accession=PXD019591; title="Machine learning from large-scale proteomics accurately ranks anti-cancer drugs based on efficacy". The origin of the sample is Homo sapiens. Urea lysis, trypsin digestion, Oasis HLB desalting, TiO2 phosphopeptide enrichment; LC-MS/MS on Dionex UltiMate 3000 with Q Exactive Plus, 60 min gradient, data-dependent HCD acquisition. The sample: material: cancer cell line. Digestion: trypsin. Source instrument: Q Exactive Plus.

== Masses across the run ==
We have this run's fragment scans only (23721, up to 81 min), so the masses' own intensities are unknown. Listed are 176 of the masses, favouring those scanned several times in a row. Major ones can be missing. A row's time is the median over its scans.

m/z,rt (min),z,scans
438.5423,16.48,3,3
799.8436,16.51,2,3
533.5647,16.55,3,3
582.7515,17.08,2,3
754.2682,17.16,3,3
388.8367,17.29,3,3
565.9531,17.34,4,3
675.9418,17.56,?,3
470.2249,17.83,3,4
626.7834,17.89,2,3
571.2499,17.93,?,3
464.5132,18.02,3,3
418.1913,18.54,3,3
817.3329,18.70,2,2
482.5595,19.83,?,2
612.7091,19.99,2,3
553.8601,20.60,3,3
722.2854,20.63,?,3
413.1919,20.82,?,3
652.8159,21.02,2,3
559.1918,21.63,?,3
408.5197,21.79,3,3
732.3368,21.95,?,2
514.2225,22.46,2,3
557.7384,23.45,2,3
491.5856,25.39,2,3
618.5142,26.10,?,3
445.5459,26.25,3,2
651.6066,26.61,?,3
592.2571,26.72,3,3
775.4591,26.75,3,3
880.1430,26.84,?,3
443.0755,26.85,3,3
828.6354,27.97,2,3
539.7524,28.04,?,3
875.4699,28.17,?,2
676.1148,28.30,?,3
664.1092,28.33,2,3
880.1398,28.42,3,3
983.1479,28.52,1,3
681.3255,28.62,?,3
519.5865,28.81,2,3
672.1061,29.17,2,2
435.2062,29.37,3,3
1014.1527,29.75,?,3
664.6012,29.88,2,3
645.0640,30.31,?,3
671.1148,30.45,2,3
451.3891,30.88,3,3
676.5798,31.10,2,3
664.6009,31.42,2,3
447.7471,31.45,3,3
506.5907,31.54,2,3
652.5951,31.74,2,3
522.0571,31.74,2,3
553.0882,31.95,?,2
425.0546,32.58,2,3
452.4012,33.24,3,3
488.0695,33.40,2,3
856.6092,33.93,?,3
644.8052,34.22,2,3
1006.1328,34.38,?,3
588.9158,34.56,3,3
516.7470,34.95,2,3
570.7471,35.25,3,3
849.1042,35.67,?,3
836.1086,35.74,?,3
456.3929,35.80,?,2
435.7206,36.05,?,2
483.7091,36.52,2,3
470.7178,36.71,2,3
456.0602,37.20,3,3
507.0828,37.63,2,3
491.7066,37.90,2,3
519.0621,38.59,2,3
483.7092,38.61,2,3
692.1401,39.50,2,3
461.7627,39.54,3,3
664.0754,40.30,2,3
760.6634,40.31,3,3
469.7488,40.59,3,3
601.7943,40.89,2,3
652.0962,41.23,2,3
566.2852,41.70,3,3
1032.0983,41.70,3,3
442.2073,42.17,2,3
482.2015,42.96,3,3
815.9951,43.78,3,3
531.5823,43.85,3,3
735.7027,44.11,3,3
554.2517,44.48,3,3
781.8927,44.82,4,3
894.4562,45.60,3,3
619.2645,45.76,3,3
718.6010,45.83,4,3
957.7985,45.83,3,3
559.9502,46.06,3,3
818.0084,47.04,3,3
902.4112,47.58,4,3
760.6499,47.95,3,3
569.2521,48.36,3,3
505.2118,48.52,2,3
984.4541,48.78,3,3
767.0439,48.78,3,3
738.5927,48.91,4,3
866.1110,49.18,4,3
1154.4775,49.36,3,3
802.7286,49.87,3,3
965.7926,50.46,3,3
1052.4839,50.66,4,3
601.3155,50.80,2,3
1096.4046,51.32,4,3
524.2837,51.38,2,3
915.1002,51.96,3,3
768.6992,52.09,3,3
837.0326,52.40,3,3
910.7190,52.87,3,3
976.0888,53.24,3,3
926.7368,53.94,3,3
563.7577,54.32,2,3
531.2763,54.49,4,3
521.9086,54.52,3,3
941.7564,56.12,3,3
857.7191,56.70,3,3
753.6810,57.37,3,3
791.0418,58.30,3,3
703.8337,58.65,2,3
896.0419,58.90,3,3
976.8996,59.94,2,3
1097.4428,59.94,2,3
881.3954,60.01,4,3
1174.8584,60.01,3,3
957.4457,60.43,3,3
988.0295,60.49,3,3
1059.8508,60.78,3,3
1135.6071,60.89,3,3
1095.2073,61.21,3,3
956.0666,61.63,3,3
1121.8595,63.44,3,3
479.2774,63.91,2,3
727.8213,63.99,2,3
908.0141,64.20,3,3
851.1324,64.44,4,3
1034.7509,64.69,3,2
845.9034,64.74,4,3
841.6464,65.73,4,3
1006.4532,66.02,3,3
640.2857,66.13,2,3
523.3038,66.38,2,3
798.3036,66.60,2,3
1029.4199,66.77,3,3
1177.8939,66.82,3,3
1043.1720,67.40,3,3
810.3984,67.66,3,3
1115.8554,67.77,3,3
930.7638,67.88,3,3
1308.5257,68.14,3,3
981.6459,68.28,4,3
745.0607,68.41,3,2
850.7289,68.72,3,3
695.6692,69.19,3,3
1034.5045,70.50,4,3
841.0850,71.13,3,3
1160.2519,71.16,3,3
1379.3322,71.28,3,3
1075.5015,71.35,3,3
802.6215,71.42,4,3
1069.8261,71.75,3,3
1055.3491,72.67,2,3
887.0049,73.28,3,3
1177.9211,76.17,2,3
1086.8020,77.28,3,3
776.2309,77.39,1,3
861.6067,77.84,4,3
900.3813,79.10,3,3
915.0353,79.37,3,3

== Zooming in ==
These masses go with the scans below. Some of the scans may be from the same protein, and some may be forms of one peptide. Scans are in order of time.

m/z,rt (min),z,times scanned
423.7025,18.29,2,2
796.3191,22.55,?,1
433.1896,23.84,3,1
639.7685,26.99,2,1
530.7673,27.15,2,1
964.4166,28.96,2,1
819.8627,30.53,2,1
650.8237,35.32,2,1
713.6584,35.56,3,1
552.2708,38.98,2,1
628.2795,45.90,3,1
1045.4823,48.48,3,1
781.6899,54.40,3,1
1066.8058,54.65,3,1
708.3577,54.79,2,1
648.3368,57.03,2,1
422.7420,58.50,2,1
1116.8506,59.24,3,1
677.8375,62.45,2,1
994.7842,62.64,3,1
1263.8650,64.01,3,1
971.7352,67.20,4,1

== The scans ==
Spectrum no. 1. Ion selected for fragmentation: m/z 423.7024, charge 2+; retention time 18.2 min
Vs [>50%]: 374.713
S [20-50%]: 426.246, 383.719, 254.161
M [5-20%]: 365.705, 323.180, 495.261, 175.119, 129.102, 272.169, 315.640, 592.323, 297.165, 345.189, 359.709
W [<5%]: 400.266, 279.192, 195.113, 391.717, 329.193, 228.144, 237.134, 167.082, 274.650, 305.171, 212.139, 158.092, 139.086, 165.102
Match: RPS[+79.9663]PGPR
Probability: 99%
Protein: Katanin p60 ATPase-containing subunit A1 (KATNA1, O75449)
Assignments:
374.713,p-H3PO4++
426.246,y4+
254.161,b2+
323.180,b3-H3PO4+
175.119,y1+
272.169,y2+
592.323,y6-H3PO4+
329.193,y3+
237.134,b2-NH3+
158.092,y1-NH3+

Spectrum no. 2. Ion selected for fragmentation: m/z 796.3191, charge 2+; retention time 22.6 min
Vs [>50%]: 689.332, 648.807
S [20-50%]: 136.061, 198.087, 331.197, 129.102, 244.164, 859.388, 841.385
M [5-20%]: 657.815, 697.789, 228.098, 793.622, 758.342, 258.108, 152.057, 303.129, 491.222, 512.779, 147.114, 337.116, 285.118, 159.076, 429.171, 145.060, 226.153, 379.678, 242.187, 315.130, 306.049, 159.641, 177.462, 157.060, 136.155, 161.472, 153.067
Match: GSASSGSTTS[+79.9663]PTC[+57.0215]SPK
Probability: 98%
Protein: Sterile alpha motif domain-containing protein 14 (SAMD14, Q8IZD0)
Assignments:
689.332,y6+
198.087,b3-H2O+
331.197,y3+
129.102,y1-H2O+
244.164,y2+
859.388,y8-H3PO4+
758.342,y7-H3PO4+
303.129,b4+
491.222,y4+
147.114,y1+
285.118,b4-H2O+
159.076,int. SA
429.171,b6-H2O+
145.060,b2+
226.153,y2-H2O+

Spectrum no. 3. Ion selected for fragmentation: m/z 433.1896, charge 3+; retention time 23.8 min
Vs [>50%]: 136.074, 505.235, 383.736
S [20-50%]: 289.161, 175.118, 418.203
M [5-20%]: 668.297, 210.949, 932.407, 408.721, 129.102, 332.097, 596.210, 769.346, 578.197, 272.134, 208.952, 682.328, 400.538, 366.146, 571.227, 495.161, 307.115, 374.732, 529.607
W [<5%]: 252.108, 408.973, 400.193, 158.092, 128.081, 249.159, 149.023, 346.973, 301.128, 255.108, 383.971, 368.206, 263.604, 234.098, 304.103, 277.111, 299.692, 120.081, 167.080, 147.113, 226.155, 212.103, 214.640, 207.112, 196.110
Match: NGGHYTYSENR
Probability: 99%
Protein: Parkinson disease protein 7 (PARK7, Q99497)
Assignments:
136.074,imm Y
505.235,y4+
289.161,y2+
175.118,y1+
418.203,y3+
668.297,y5+
932.407,y7+
769.346,y6+
272.134,y2-NH3+
252.108,int. GGH
400.193,y3-H2O+
158.092,y1-NH3+
301.128,int. HY

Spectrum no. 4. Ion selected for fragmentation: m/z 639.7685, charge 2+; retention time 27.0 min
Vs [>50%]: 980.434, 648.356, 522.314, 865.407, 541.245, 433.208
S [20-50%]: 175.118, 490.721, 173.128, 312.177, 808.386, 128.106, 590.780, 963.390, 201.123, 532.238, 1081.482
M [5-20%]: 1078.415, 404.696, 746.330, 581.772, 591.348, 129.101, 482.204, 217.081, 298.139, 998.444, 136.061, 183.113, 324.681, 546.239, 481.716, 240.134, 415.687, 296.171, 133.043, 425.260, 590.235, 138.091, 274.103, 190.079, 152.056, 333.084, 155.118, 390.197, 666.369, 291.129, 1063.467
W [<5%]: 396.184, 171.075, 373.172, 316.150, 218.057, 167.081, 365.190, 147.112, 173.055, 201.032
Match: VTDGC[+57.0215]GS[+79.9663]PLHR
Probability: 99%
Protein: Sterile alpha motif domain-containing protein 14 (SAMD14, Q8IZD0)
Assignments:
980.434,y9-H3PO4+
648.356,y6-H3PO4+
522.314,y4+
865.407,y8-H3PO4+
541.245,y10-H3PO4++
433.208,y8-H3PO4++
175.118,y1+
490.721,y9-H3PO4++
173.128,a2+
312.177,y2+
808.386,y7-H3PO4+
590.780,p-H3PO4++
963.390,y8+
201.123,b2+
1081.482,y10-H3PO4+
1078.415,y9+
404.696,y7-H3PO4++
746.330,y6+
482.204,y8++
217.081,int. TD
298.139,b3-H2O+
183.113,b2-H2O+
324.681,y6-H3PO4++
296.171,y5-H3PO4++
133.043,imm C(cam)
425.260,y3+
274.103,int. TDG
333.084,int. DGC[+57.0215]
373.172,b4+
316.150,b3+
173.055,int. DG

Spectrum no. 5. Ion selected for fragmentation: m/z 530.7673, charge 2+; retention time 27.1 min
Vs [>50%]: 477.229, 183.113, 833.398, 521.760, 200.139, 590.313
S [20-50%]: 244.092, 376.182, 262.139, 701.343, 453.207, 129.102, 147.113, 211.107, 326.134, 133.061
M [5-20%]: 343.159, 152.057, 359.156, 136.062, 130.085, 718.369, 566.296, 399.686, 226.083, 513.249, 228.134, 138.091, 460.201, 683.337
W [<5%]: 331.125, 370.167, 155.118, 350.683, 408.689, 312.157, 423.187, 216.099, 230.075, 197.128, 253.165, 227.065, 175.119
Match: QVDQLTNDK
Probability: 99%
Protein: Vimentin (VIM, P08670)
Assignments:
477.229,y4+
833.398,y7+
521.760,p-H2O++
200.139,a2+
590.313,y5+
244.092,int. DQ
376.182,y3+
262.139,y2+
701.343,y6-NH3+
453.207,b4-H2O+
129.102,y1-H2O+
147.113,y1+
211.107,b2-NH3+
326.134,b3-NH3+
343.159,b3+
359.156,y3-NH3+
130.085,y1-NH3+
718.369,y6+
566.296,b5-H2O+
228.134,b2+
460.201,y4-NH3+
331.125,int. TND
350.683,y6-H2O++
408.689,y7-NH3++
216.099,int. TN
230.075,int. ND

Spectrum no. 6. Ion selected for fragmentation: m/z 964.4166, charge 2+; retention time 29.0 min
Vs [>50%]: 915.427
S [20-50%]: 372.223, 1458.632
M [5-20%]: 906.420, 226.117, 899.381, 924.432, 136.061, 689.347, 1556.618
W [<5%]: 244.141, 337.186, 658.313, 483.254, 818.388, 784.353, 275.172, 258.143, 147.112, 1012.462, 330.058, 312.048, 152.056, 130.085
Match: SRPTSEGS[+79.9663]DIESTEPQK
Probability: 95%
Protein: La-related protein 7 (LARP7, Q4G0J3)
Assignments:
915.427,p-H3PO4++
372.223,y3+
1458.632,b14-H3PO4+
226.117,int. PQ
899.381,b9-H3PO4+
689.347,y6+
1556.618,b14+
244.141,b2+
658.313,b6+
483.254,y4-H2O+
818.388,y7+
784.353,b8-H3PO4+
275.172,y2+
258.143,y2-NH3+
147.112,y1+
1012.462,b10-H3PO4+
130.085,y1-NH3+

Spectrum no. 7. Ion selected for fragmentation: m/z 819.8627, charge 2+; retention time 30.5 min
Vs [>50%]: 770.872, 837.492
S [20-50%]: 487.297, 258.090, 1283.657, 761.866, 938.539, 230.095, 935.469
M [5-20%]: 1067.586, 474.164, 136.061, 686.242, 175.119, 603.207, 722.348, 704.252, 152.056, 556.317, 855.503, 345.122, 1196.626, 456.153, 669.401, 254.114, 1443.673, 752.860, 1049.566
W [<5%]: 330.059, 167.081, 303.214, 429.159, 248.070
Match: PC[+57.0215]SEETPAIS[+79.9663]PSKR
Probability: 99%
Protein: a variant or close relative of Deoxyuridine 5'-triphosphate nucleotidohydrolase, mitochondrial (DUT, P33316)
Assignments:
770.872,p-H3PO4++
837.492,y8-H3PO4+
487.297,y4+
258.090,b2+
1283.657,y12-H3PO4+
938.539,y9-H3PO4+
230.095,a2+
935.469,y8+
1067.586,y10-H3PO4+
474.164,b4+
686.242,b6-H2O+
175.119,y1+
603.207,b5+
722.348,y13-H3PO4++
704.252,b6+
556.317,y5-H3PO4+
345.122,b3+
1196.626,y11-H3PO4+
456.153,b4-H2O+
669.401,y6-H3PO4+
303.214,y2+
248.070,int. C[+57.0215]S

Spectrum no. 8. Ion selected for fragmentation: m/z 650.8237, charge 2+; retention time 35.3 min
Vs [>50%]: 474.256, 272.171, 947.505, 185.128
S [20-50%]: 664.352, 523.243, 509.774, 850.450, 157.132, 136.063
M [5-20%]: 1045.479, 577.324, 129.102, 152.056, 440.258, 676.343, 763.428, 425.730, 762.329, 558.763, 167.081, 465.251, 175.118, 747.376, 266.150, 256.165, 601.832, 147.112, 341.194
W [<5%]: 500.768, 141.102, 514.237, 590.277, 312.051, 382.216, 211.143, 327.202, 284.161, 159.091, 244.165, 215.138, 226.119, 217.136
Match: LAAPSVSHVS[+79.9663]PR
Probability: 99%
Protein: ATR-interacting protein (ATRIP, Q8WXE1)
Assignments:
474.256,y9-H3PO4++
272.171,y2+
947.505,y9-H3PO4+
185.128,b2+
664.352,y6-H3PO4+
523.243,y9++
509.774,y10-H3PO4++
850.450,y8-H3PO4+
157.132,a2+
1045.479,y9+
577.324,y5-H3PO4+
425.730,y8-H3PO4++
762.329,y6+
558.763,y10++
175.118,y1+
266.150,int. PSV-H2O
256.165,b3+
601.832,p-H3PO4++
341.194,y3-H3PO4+
514.237,y9-H2O++
284.161,int. PSV

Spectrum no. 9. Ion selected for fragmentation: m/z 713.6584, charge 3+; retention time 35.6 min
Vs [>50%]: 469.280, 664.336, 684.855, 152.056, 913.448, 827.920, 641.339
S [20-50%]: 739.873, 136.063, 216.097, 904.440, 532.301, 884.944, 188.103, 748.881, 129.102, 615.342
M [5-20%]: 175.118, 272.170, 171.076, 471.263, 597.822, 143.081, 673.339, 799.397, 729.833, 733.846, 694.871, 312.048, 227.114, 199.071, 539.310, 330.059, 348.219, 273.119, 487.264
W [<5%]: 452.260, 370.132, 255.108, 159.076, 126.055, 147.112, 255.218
Match: NTGNGTQSSMGS[+79.9663]PLTRPTPR
Probability: 90%
Close rivals: NTGNGTQSSMGSPLTRPT[+79.9663]PR - 5%
These differ only in where the modification sits.
Protein: CLIP-associating protein 2 (CLASP2, O75122)
Assignments for the first candidate:
469.280,y8++
684.855,y13-H3PO4++
913.448,y18-H3PO4++
827.920,y16-H3PO4++
641.339,y12-H3PO4++
216.097,b2+
532.301,y10-H3PO4++
884.944,y17-H3PO4++
188.103,a2+
748.881,y14-H3PO4++
175.118,y1+
272.170,y2+
597.822,y11-H3PO4++
733.846,y13++
199.071,b2-NH3+
273.119,b3+
452.260,y4-H2O+
370.132,b4-NH3+
255.108,b3-H2O+
159.076,int. TG

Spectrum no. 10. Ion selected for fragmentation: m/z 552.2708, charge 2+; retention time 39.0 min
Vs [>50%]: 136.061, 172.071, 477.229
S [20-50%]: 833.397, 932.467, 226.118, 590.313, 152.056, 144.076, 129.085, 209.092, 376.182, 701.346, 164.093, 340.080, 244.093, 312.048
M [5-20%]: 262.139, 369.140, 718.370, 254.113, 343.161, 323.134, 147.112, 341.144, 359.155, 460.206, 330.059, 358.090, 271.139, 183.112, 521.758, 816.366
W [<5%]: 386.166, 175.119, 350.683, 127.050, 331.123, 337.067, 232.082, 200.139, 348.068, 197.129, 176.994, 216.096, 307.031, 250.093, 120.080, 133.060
Against scan 5, this peptide measures about 43.01 Da heavier. The peaks in common include scan 5's y1+, y2+, y3+, y4+, y5+, y6+ and y7+. Shifted by that mass: scan 5's b2+ to 271.139, b3+ to 386.166.
Match: [+43.0058]-QVDQLTNDK
Probability: 85%
Close rivals: anything else - 15%
Protein: Vimentin (VIM, P08670)
Assignments:
172.071,b1+
477.229,y4+
833.397,y7+
932.467,y8+
590.313,y5+
144.076,a1+
376.182,y3+
701.346,y6-NH3+
244.093,int. DQ
262.139,y2+
369.140,b3-NH3+
718.370,y6+
254.113,b2-NH3+
343.161,int. VDQ
147.112,y1+
359.155,y3-NH3+
460.206,y4-NH3+
271.139,b2+
816.366,y7-NH3+
386.166,b3+
350.683,y6-H2O++
331.123,int. TND
216.096,int. TN

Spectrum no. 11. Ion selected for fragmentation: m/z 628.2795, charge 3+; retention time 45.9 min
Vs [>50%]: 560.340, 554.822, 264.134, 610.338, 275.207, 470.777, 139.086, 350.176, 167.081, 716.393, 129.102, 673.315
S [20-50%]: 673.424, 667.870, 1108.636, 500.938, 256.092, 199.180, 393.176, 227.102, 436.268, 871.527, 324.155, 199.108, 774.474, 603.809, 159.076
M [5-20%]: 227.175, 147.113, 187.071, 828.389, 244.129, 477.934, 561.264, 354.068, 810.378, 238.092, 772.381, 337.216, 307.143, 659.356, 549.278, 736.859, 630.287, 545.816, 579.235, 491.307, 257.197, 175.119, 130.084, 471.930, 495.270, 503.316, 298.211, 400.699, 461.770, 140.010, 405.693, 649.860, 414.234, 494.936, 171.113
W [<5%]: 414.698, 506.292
Match: DAS[+79.9663]PPEPAS[+79.9663]PTIGLDKK
Probability: 99%
Protein: Sterile alpha motif domain-containing protein 14 (SAMD14, Q8IZD0)
Assignments:
560.340,y5+
554.822,y11-H3PO4++
275.207,y2+
470.777,y9-H3PO4++
716.393,y14-H3PO4++
129.102,y1-H2O+
673.424,y6+
667.870,y13-H3PO4++
1108.636,y11-H3PO4+
256.092,b3-H3PO4+
227.102,int. PE
436.268,y8++
871.527,y8+
324.155,int. PPE
199.108,int. PT
774.474,y7+
603.809,y11++
159.076,a2+
147.113,y1+
187.071,b2+
244.129,int. DK
354.068,b3+
337.216,y6++
579.235,b6-H3PO4+
257.197,y2-H2O+
130.084,y1-NH3+
503.316,y4+
414.234,int. GLDK
171.113,int. IG
506.292,y10-H3PO4++

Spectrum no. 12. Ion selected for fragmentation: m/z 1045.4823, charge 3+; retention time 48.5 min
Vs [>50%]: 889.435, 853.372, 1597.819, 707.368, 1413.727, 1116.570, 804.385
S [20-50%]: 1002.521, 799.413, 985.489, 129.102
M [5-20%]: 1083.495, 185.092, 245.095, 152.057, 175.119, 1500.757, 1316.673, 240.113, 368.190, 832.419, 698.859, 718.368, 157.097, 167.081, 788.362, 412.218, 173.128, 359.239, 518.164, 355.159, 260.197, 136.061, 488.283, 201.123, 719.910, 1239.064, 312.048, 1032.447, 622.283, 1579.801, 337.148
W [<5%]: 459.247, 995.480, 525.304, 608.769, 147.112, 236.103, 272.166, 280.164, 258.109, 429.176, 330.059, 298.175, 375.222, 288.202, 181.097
Match: QEKPSS[+79.9663]PSPM[+15.9949]PSSTPSPSLNLGNTEEAIR
Probability: 50%
Close rivals: QEKPSSPS[+79.9663]PM[+15.9949]PSSTPSPSLNLGNTEEAIR - 35%; QEKPS[+79.9663]SPSPM[+15.9949]PSSTPSPSLNLGNTEEAIR - 10%
These differ only in where the modification sits.
Protein: Caveolae-associated protein 2 (CAVIN2, O95810)
Assignments for the first candidate:
889.435,y8+
1597.819,y15+
707.368,y13++
1413.727,y13+
1116.570,y10+
1002.521,y9+
799.413,y15++
985.489,y19++
185.092,b3-NH3++
245.095,int. PM[+15.9949]
175.119,y1+
1500.757,y14+
1316.673,y12+
368.190,b3-H2O+
832.419,y7+
698.859,y13-NH3++
718.368,y6+
412.218,int. PSLN
173.128,int. SL-CO
359.239,y3+
488.283,y4+
201.123,int. SL
1579.801,y15-H2O+
525.304,int. PSLNL
280.164,int. PSL-H2O
258.109,b2+
429.176,int. PSPM[+15.9949]
298.175,int. PSL
288.202,y2+

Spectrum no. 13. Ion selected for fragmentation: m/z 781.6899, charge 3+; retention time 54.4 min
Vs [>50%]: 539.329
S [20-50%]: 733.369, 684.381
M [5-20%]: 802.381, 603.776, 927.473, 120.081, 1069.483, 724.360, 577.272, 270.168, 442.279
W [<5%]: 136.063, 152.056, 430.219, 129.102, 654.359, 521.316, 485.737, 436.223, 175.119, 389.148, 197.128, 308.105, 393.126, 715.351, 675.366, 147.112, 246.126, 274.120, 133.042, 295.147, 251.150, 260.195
Match: SPLHSGPGS[+79.9663]PAGGSFC[+57.0215]LDPPGLR
Probability: 55%
Close rivals: S[+79.9663]PLHSGPGSPAGGSFC[+57.0215]LDPPGLR - 25%; SPLHS[+79.9663]GPGSPAGGSFC[+57.0215]LDPPGLR - 5%; anything else - 15%
These differ only in where the modification sits.
Protein: Sterile alpha motif domain-containing protein 14 (SAMD14, Q8IZD0)
Assignments for the first candidate:
539.329,y5+
733.369,b8+
802.381,b9-H3PO4+
927.473,y8+
120.081,imm F
270.168,y5++
442.279,y4+
654.359,y6+
485.737,b11-H3PO4++
175.119,y1+
389.148,int. C[+57.0215]LD
308.105,int. FC[+57.0215]
715.351,b8-H2O+
246.126,int. C[+57.0215]L-CO
274.120,int. C[+57.0215]L
133.042,imm C(cam)
251.150,int. LH

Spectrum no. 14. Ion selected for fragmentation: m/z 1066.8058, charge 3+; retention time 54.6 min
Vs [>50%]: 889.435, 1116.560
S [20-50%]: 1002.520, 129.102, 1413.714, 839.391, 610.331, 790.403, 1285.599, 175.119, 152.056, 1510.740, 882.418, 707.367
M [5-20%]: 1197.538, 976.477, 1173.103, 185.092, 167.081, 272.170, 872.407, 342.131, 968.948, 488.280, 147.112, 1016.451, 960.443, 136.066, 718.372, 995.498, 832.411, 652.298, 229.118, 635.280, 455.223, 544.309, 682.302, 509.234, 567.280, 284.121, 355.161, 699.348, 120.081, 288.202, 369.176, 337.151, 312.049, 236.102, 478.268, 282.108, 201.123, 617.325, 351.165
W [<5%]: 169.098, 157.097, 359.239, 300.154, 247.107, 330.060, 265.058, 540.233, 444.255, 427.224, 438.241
Match: QEKPSS[+79.9663]PSPMPSSTPS[+79.9663]PSLNLGNTEEAIR
Probability: 40%
Close rivals: QEKPSSPS[+79.9663]PMPSSTPS[+79.9663]PSLNLGNTEEAIR - 30%; QEKPS[+79.9663]SPSPMPSSTPS[+79.9663]PSLNLGNTEEAIR - 15%; anything else - 15%
These differ only in where the modification sits.
Protein: Caveolae-associated protein 2 (CAVIN2, O95810)
Assignments for the first candidate:
889.435,y8+
1116.560,y10+
1002.520,y9+
1413.714,y13+
839.391,y15++
790.403,y15-H3PO4++
175.119,y1+
707.367,y13++
976.477,y19-H3PO4++
185.092,b3-NH3++
872.407,y8-NH3+
488.280,y4+
718.372,y6+
832.411,y7+
288.202,y2+
369.176,b3-NH3+
201.123,int. SL
617.325,y5+
359.239,y3+
265.058,int. S[+79.9663]P

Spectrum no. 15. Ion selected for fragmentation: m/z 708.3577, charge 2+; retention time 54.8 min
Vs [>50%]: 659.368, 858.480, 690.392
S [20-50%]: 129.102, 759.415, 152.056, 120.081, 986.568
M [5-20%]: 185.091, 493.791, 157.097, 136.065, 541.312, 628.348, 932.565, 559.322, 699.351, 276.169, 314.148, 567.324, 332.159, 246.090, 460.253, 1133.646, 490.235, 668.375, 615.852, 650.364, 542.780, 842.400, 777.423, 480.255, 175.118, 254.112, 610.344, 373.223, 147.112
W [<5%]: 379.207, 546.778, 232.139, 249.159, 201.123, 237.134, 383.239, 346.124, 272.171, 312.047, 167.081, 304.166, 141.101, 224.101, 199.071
Match: SPFKVS[+79.9663]PLTFGR
Probability: 99%
Protein: Caveolae-associated protein 2 (CAVIN2, O95810)
Assignments:
659.368,p-H3PO4++
858.480,y8-H3PO4+
690.392,y6+
759.415,y7-H3PO4+
120.081,imm F
986.568,y9-H3PO4+
185.091,b2+
493.791,y9-H3PO4++
157.097,a2+
541.312,b5-H2O+
628.348,b6-H3PO4+
559.322,b5+
699.351,p-H2O++
276.169,int. FK
314.148,b3-H2O+
567.324,y10-H3PO4++
332.159,b3+
460.253,b4+
1133.646,y10-H3PO4+
615.852,y11-H3PO4++
542.780,y9++
480.255,y4+
175.118,y1+
373.223,int. PFK
379.207,y3+
232.139,y2+
167.081,b2-H2O+
304.166,a3+

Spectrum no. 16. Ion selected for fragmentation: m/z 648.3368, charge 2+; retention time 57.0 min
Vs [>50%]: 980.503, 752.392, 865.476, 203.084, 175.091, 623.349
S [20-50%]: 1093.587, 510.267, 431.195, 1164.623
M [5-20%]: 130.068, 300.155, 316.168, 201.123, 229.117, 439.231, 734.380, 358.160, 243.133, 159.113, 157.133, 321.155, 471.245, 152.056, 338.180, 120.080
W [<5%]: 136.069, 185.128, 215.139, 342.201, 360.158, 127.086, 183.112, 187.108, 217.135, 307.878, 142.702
Match: MALDIEIATYR
Probability: 99%
Protein: Vimentin (VIM, P08670) (or a close relative)
Assignments:
980.503,y8+
752.392,y6+
865.476,y7+
203.084,b2+
175.091,a2+
623.349,y5+
1093.587,y9+
510.267,y4+
431.195,b4+
1164.623,y10+
300.155,int. ALD
316.168,b3+
201.123,int. LD-CO
229.117,int. LD
439.231,y3+
734.380,y6-H2O+
358.160,int. DIE
243.133,int. IE
157.133,int. AL-CO
321.155,y2-NH3+
471.245,int. LDIE
338.180,y2+
185.128,int. AL
215.139,int. IE-CO
342.201,int. LDI

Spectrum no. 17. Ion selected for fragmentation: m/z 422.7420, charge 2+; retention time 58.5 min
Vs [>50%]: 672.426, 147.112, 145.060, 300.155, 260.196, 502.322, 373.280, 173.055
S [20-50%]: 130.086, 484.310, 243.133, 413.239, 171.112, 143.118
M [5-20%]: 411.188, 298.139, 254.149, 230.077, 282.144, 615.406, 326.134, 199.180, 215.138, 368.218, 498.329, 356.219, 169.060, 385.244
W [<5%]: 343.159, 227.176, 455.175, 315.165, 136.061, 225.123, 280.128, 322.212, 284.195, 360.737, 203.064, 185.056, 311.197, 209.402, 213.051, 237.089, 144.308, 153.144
Match: [+43.0058]-EGLELLK
Probability: 90%
Protein: Alpha-enolase (ENO1, P06733) (or a close relative)
Assignments:
672.426,y6+
147.112,y1+
145.060,a1+
300.155,int. GLE
260.196,y2+
502.322,y4+
373.280,y3+
173.055,b1+
130.086,y1-NH3+
484.310,y4-H2O+
243.133,int. LE
413.239,int. GLEL
171.112,int. GL
143.118,int. GL-CO
230.077,b2+
282.144,int. GLE-H2O
615.406,y5+
199.180,int. LL-CO
215.138,int. LE-CO
356.219,int. LEL
343.159,b3+
227.176,int. LL
315.165,a3+
225.123,int. LE-H2O

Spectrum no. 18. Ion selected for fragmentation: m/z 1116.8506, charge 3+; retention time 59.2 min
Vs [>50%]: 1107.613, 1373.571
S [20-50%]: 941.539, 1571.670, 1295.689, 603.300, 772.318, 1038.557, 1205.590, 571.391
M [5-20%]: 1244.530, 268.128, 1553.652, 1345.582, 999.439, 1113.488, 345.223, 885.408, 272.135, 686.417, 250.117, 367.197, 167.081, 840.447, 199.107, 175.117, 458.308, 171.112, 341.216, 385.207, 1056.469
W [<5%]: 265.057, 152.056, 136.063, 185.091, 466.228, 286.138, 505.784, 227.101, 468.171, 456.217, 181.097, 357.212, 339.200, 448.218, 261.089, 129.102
Match: RDPSSNDINGGMEPTPSTVSTPS[+79.9663]PSADLLGLR
Probability: 99%
Protein: AP-2 complex subunit alpha-1 (AP2A1, O95782)
Assignments:
1107.613,y11-H3PO4+
1373.571,b13+
941.539,y9+
1571.670,b15+
1295.689,y13-H3PO4+
603.300,y11++
772.318,b7+
1205.590,y11+
571.391,y5+
1244.530,b12+
268.128,int. TPS-H2O
1553.652,b15-H2O+
1345.582,a13+
999.439,b9+
1113.488,b11+
345.223,y3+
885.408,b8+
272.135,b2+
686.417,y6+
167.081,int. PS-H2O
840.447,y17-H3PO4++
199.107,int. PT
175.117,y1+
458.308,y4+
171.112,int. LG
385.207,int. PSTV
1056.469,b10+
265.057,int. PS[+79.9663]
185.091,int. PS
286.138,int. TPS
505.784,y10-H3PO4++
227.101,int. EP
456.217,b4+
181.097,int. PT-H2O
261.089,int. ME

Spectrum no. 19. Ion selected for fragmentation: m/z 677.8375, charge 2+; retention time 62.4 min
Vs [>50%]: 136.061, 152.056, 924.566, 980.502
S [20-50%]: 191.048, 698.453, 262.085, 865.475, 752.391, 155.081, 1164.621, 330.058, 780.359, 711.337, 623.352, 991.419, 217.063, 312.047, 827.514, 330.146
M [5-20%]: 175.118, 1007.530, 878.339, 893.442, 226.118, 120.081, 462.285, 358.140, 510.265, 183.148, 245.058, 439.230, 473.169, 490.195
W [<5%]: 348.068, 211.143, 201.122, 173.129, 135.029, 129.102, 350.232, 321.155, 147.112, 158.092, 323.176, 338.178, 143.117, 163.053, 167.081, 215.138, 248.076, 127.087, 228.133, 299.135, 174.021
Compared with scan 16, the neutral mass is about 59.00 Da heavier. Recurring here: that scan's y2+, y3+, y4+, y5+, y6+, y7+, y8+ and y10+. Moved by the same mass: scan 16's b2+ to 262.085, b4+ to 490.195.
Match: [+43.0058]-M[+15.9949]ALDIEIATYR
Probability: 90%
Protein: Vimentin (VIM, P08670) (or a close relative)
Assignments:
980.502,y8+
191.048,b1+
262.085,b2+
865.475,y7+
752.391,y6+
1164.621,y10+
623.352,y5+
175.118,y1+
510.265,y4+
439.230,y3+
490.195,b4+
321.155,y2-NH3+
158.092,y1-NH3+
338.178,y2+
163.053,a1+

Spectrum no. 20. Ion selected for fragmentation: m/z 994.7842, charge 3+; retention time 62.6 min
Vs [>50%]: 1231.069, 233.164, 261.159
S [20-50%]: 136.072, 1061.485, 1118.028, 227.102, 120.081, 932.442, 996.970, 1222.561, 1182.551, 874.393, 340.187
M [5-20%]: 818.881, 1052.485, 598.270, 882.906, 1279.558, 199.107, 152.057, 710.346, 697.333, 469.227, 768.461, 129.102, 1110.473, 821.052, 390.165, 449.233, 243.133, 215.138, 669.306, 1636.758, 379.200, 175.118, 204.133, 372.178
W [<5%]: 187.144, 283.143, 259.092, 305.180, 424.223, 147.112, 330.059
Match: IFYPEIEEVQALDDTERGS[+79.9663]GGFGSTGK
Probability: 65%
Close rivals: IFYPEIEEVQALDDT[+79.9663]ERGSGGFGSTGK - 35%
These differ only in where the modification sits.
Protein: Deoxyuridine 5'-triphosphate nucleotidohydrolase, mitochondrial (DUT, P33316)
Assignments for the first candidate:
1231.069,y24-H3PO4++
233.164,a2+
261.159,b2+
1061.485,y21-H3PO4++
1118.028,y22-H3PO4++
227.102,int. PE
120.081,imm F
932.442,y19-H3PO4++
996.970,y20-H3PO4++
1182.551,y23-H3PO4++
340.187,int. PEI
818.881,y17-H3PO4++
598.270,int. PEIEE
882.906,y18-H3PO4++
199.107,int. PE-CO
710.346,y8+
697.333,int. PEIEEV
469.227,int. PEIE
129.102,y1-H2O+
1110.473,y21++
390.165,int. YPE
449.233,y5+
243.133,int. EI
215.138,int. EI-CO
669.306,y14-H3PO4++
1636.758,y17-H3PO4+
204.133,y2+
372.178,int. EIE
259.092,int. EE
305.180,y3+
424.223,b3+
147.112,y1+

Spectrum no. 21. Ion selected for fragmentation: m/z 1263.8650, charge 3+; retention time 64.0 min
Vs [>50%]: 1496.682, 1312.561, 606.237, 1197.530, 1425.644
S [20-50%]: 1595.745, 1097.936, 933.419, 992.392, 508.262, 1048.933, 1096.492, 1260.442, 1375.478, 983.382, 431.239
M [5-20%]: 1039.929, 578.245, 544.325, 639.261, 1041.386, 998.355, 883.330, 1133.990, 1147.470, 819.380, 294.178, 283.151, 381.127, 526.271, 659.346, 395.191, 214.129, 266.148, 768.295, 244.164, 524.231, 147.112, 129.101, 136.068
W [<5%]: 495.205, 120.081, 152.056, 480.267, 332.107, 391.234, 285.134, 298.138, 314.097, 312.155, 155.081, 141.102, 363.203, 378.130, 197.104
Match: GRS[+79.9663]PQPPAEEDEDDFDDTLVAIDTYNC[+57.0215]DLHFK
Probability: 99%
Protein: Heterogeneous nuclear ribonucleoprotein U-like protein 1 (HNRNPUL1, Q9BUJ2)
Assignments:
1496.682,y12+
1312.561,y10+
606.237,b5+
1197.530,y9+
1425.644,y11+
1595.745,y13+
1097.936,b19++
933.419,y7+
992.392,b18-H3PO4++
508.262,b5-H3PO4+
1048.933,b19-H3PO4++
1096.492,y8+
983.382,b9-NH3+
431.239,y3+
578.245,a5+
544.325,y4+
639.261,int. PPAEED
1041.386,b18++
1133.990,b21-H3PO4++
1147.470,b20++
819.380,y6+
294.178,y2+
283.151,b3-H3PO4+
381.127,b3+
659.346,y5+
395.191,int. PPAE
214.129,b2+
266.148,int. PPA
524.231,int. PPAEE
147.112,y1+
129.101,y1-H2O+
120.081,imm F
332.107,int. DDT
285.134,int. HF
298.138,int. PAE
314.097,int. DDT-H2O
378.130,int. DDF
197.104,b2-NH3+

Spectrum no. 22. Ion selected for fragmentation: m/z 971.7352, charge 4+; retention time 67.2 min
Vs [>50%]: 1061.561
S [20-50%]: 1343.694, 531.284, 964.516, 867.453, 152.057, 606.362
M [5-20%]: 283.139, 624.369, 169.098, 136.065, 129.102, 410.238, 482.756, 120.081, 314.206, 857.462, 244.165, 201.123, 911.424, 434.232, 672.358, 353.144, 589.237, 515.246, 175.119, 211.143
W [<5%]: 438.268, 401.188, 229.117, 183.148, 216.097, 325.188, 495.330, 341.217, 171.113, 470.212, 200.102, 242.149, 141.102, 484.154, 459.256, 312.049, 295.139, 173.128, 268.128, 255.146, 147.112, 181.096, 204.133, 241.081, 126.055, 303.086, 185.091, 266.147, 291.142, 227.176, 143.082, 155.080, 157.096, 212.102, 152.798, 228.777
Match: KPSLLY[+79.9663]EGFESPTMASVPALQLTPANPPPPEVSNPK
Probability: 20%
Close rivals: KPS[+79.9663]LLYEGFESPTMASVPALQLTPANPPPPEVSNPK - 20%; KPSLLYEGFES[+79.9663]PTMASVPALQLTPANPPPPEVSNPK - 15%; anything else - 45%
These differ only in where the modification sits.
Protein: Bromodomain-containing protein 2 (BRD2, P25440), if the peptide is right
Assignments for the first candidate:
1061.561,y10+
1343.694,y13+
531.284,y10++
964.516,y9+
867.453,y8+
283.139,int. PAN
624.369,int. PALQLT
169.098,int. PA
129.102,y1-H2O+
410.238,int. PALQ
482.756,y9++
120.081,imm F
314.206,int. SLL
244.165,y2+
201.123,int. SL
911.424,b7+
434.232,y8++
672.358,y13++
229.117,int. EV
242.149,int. LQ
141.102,int. PA-CO
173.128,int. SL-CO
147.112,y1+
185.091,int. PS
227.176,int. LL
157.096,b3++
212.102,int. NP

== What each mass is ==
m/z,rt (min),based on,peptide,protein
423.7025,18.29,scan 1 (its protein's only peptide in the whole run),RPS[+79.9663]PGPR,KATNA1 (rests on one peptide)
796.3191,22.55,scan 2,GSASSGSTTS[+79.9663]PTC[+57.0215]SPK,SAMD14
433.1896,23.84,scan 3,NGGHYTYSENR,PARK7
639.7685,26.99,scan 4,VTDGC[+57.0215]GS[+79.9663]PLHR,SAMD14
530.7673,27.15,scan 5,QVDQLTNDK,VIM
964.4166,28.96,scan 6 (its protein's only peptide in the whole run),SRPTSEGS[+79.9663]DIESTEPQK,LARP7 (rests on one peptide)
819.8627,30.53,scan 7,PC[+57.0215]SEETPAIS[+79.9663]PSKR,a variant or close relative of DUT
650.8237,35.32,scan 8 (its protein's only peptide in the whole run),LAAPSVSHVS[+79.9663]PR,ATRIP (rests on one peptide)
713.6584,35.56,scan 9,NTGNGTQSSMGS[+79.9663]PLTRPTPR (site uncertain),CLASP2
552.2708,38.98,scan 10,[+43.0058]-QVDQLTNDK,VIM
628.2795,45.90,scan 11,DAS[+79.9663]PPEPAS[+79.9663]PTIGLDKK,SAMD14
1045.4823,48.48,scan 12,QEKPSS[+79.9663]PSPM[+15.9949]PSSTPSPSLNLGNTEEAIR (site uncertain),CAVIN2
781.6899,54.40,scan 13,SPLHSGPGS[+79.9663]PAGGSFC[+57.0215]LDPPGLR (site uncertain),SAMD14
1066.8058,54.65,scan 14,QEKPSS[+79.9663]PSPMPSSTPS[+79.9663]PSLNLGNTEEAIR (site uncertain),CAVIN2
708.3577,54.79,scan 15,SPFKVS[+79.9663]PLTFGR,CAVIN2
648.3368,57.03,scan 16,MALDIEIATYR,VIM (or a close relative)
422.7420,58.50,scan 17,[+43.0058]-EGLELLK,ENO1 (or a close relative)
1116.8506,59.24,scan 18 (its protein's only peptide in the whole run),RDPSSNDINGGMEPTPSTVSTPS[+79.9663]PSADLLGLR,AP2A1 (rests on one peptide)
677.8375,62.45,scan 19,[+43.0058]-M[+15.9949]ALDIEIATYR,VIM (or a close relative)
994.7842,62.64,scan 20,IFYPEIEEVQALDDTERGS[+79.9663]GGFGSTGK (site uncertain),DUT
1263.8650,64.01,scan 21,GRS[+79.9663]PQPPAEEDEDDFDDTLVAIDTYNC[+57.0215]DLHFK,HNRNPUL1
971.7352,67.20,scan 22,KPSLLY[+79.9663]EGFESPTMASVPALQLTPANPPPPEVSNPK (only a guess),"BRD2, if the peptide is right"

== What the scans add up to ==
- Scans 2, 4, 11 and 13: 4 peptides of Sterile alpha motif domain-containing protein 14 (SAMD14, Q8IZD0). These scans cover residues 71-81, 84-106, 171-187 and 247-262 of its 417 residues.
- Scans 5, 10, 16 and 19: 2 peptides of Vimentin (VIM, P08670). These scans cover residues 160-168 and 391-401 of its 466 residues. 1 of the peptides could also come from a close relative.
- Scans 7 and 20: 2 peptides of Deoxyuridine 5'-triphosphate nucleotidohydrolase, mitochondrial (DUT, P33316) or of its close relatives.
- Scans 12, 14 and 15: 2 peptides of Caveolae-associated protein 2 (CAVIN2, O95810). These scans cover residues 20-48 and 288-299 of its 425 residues.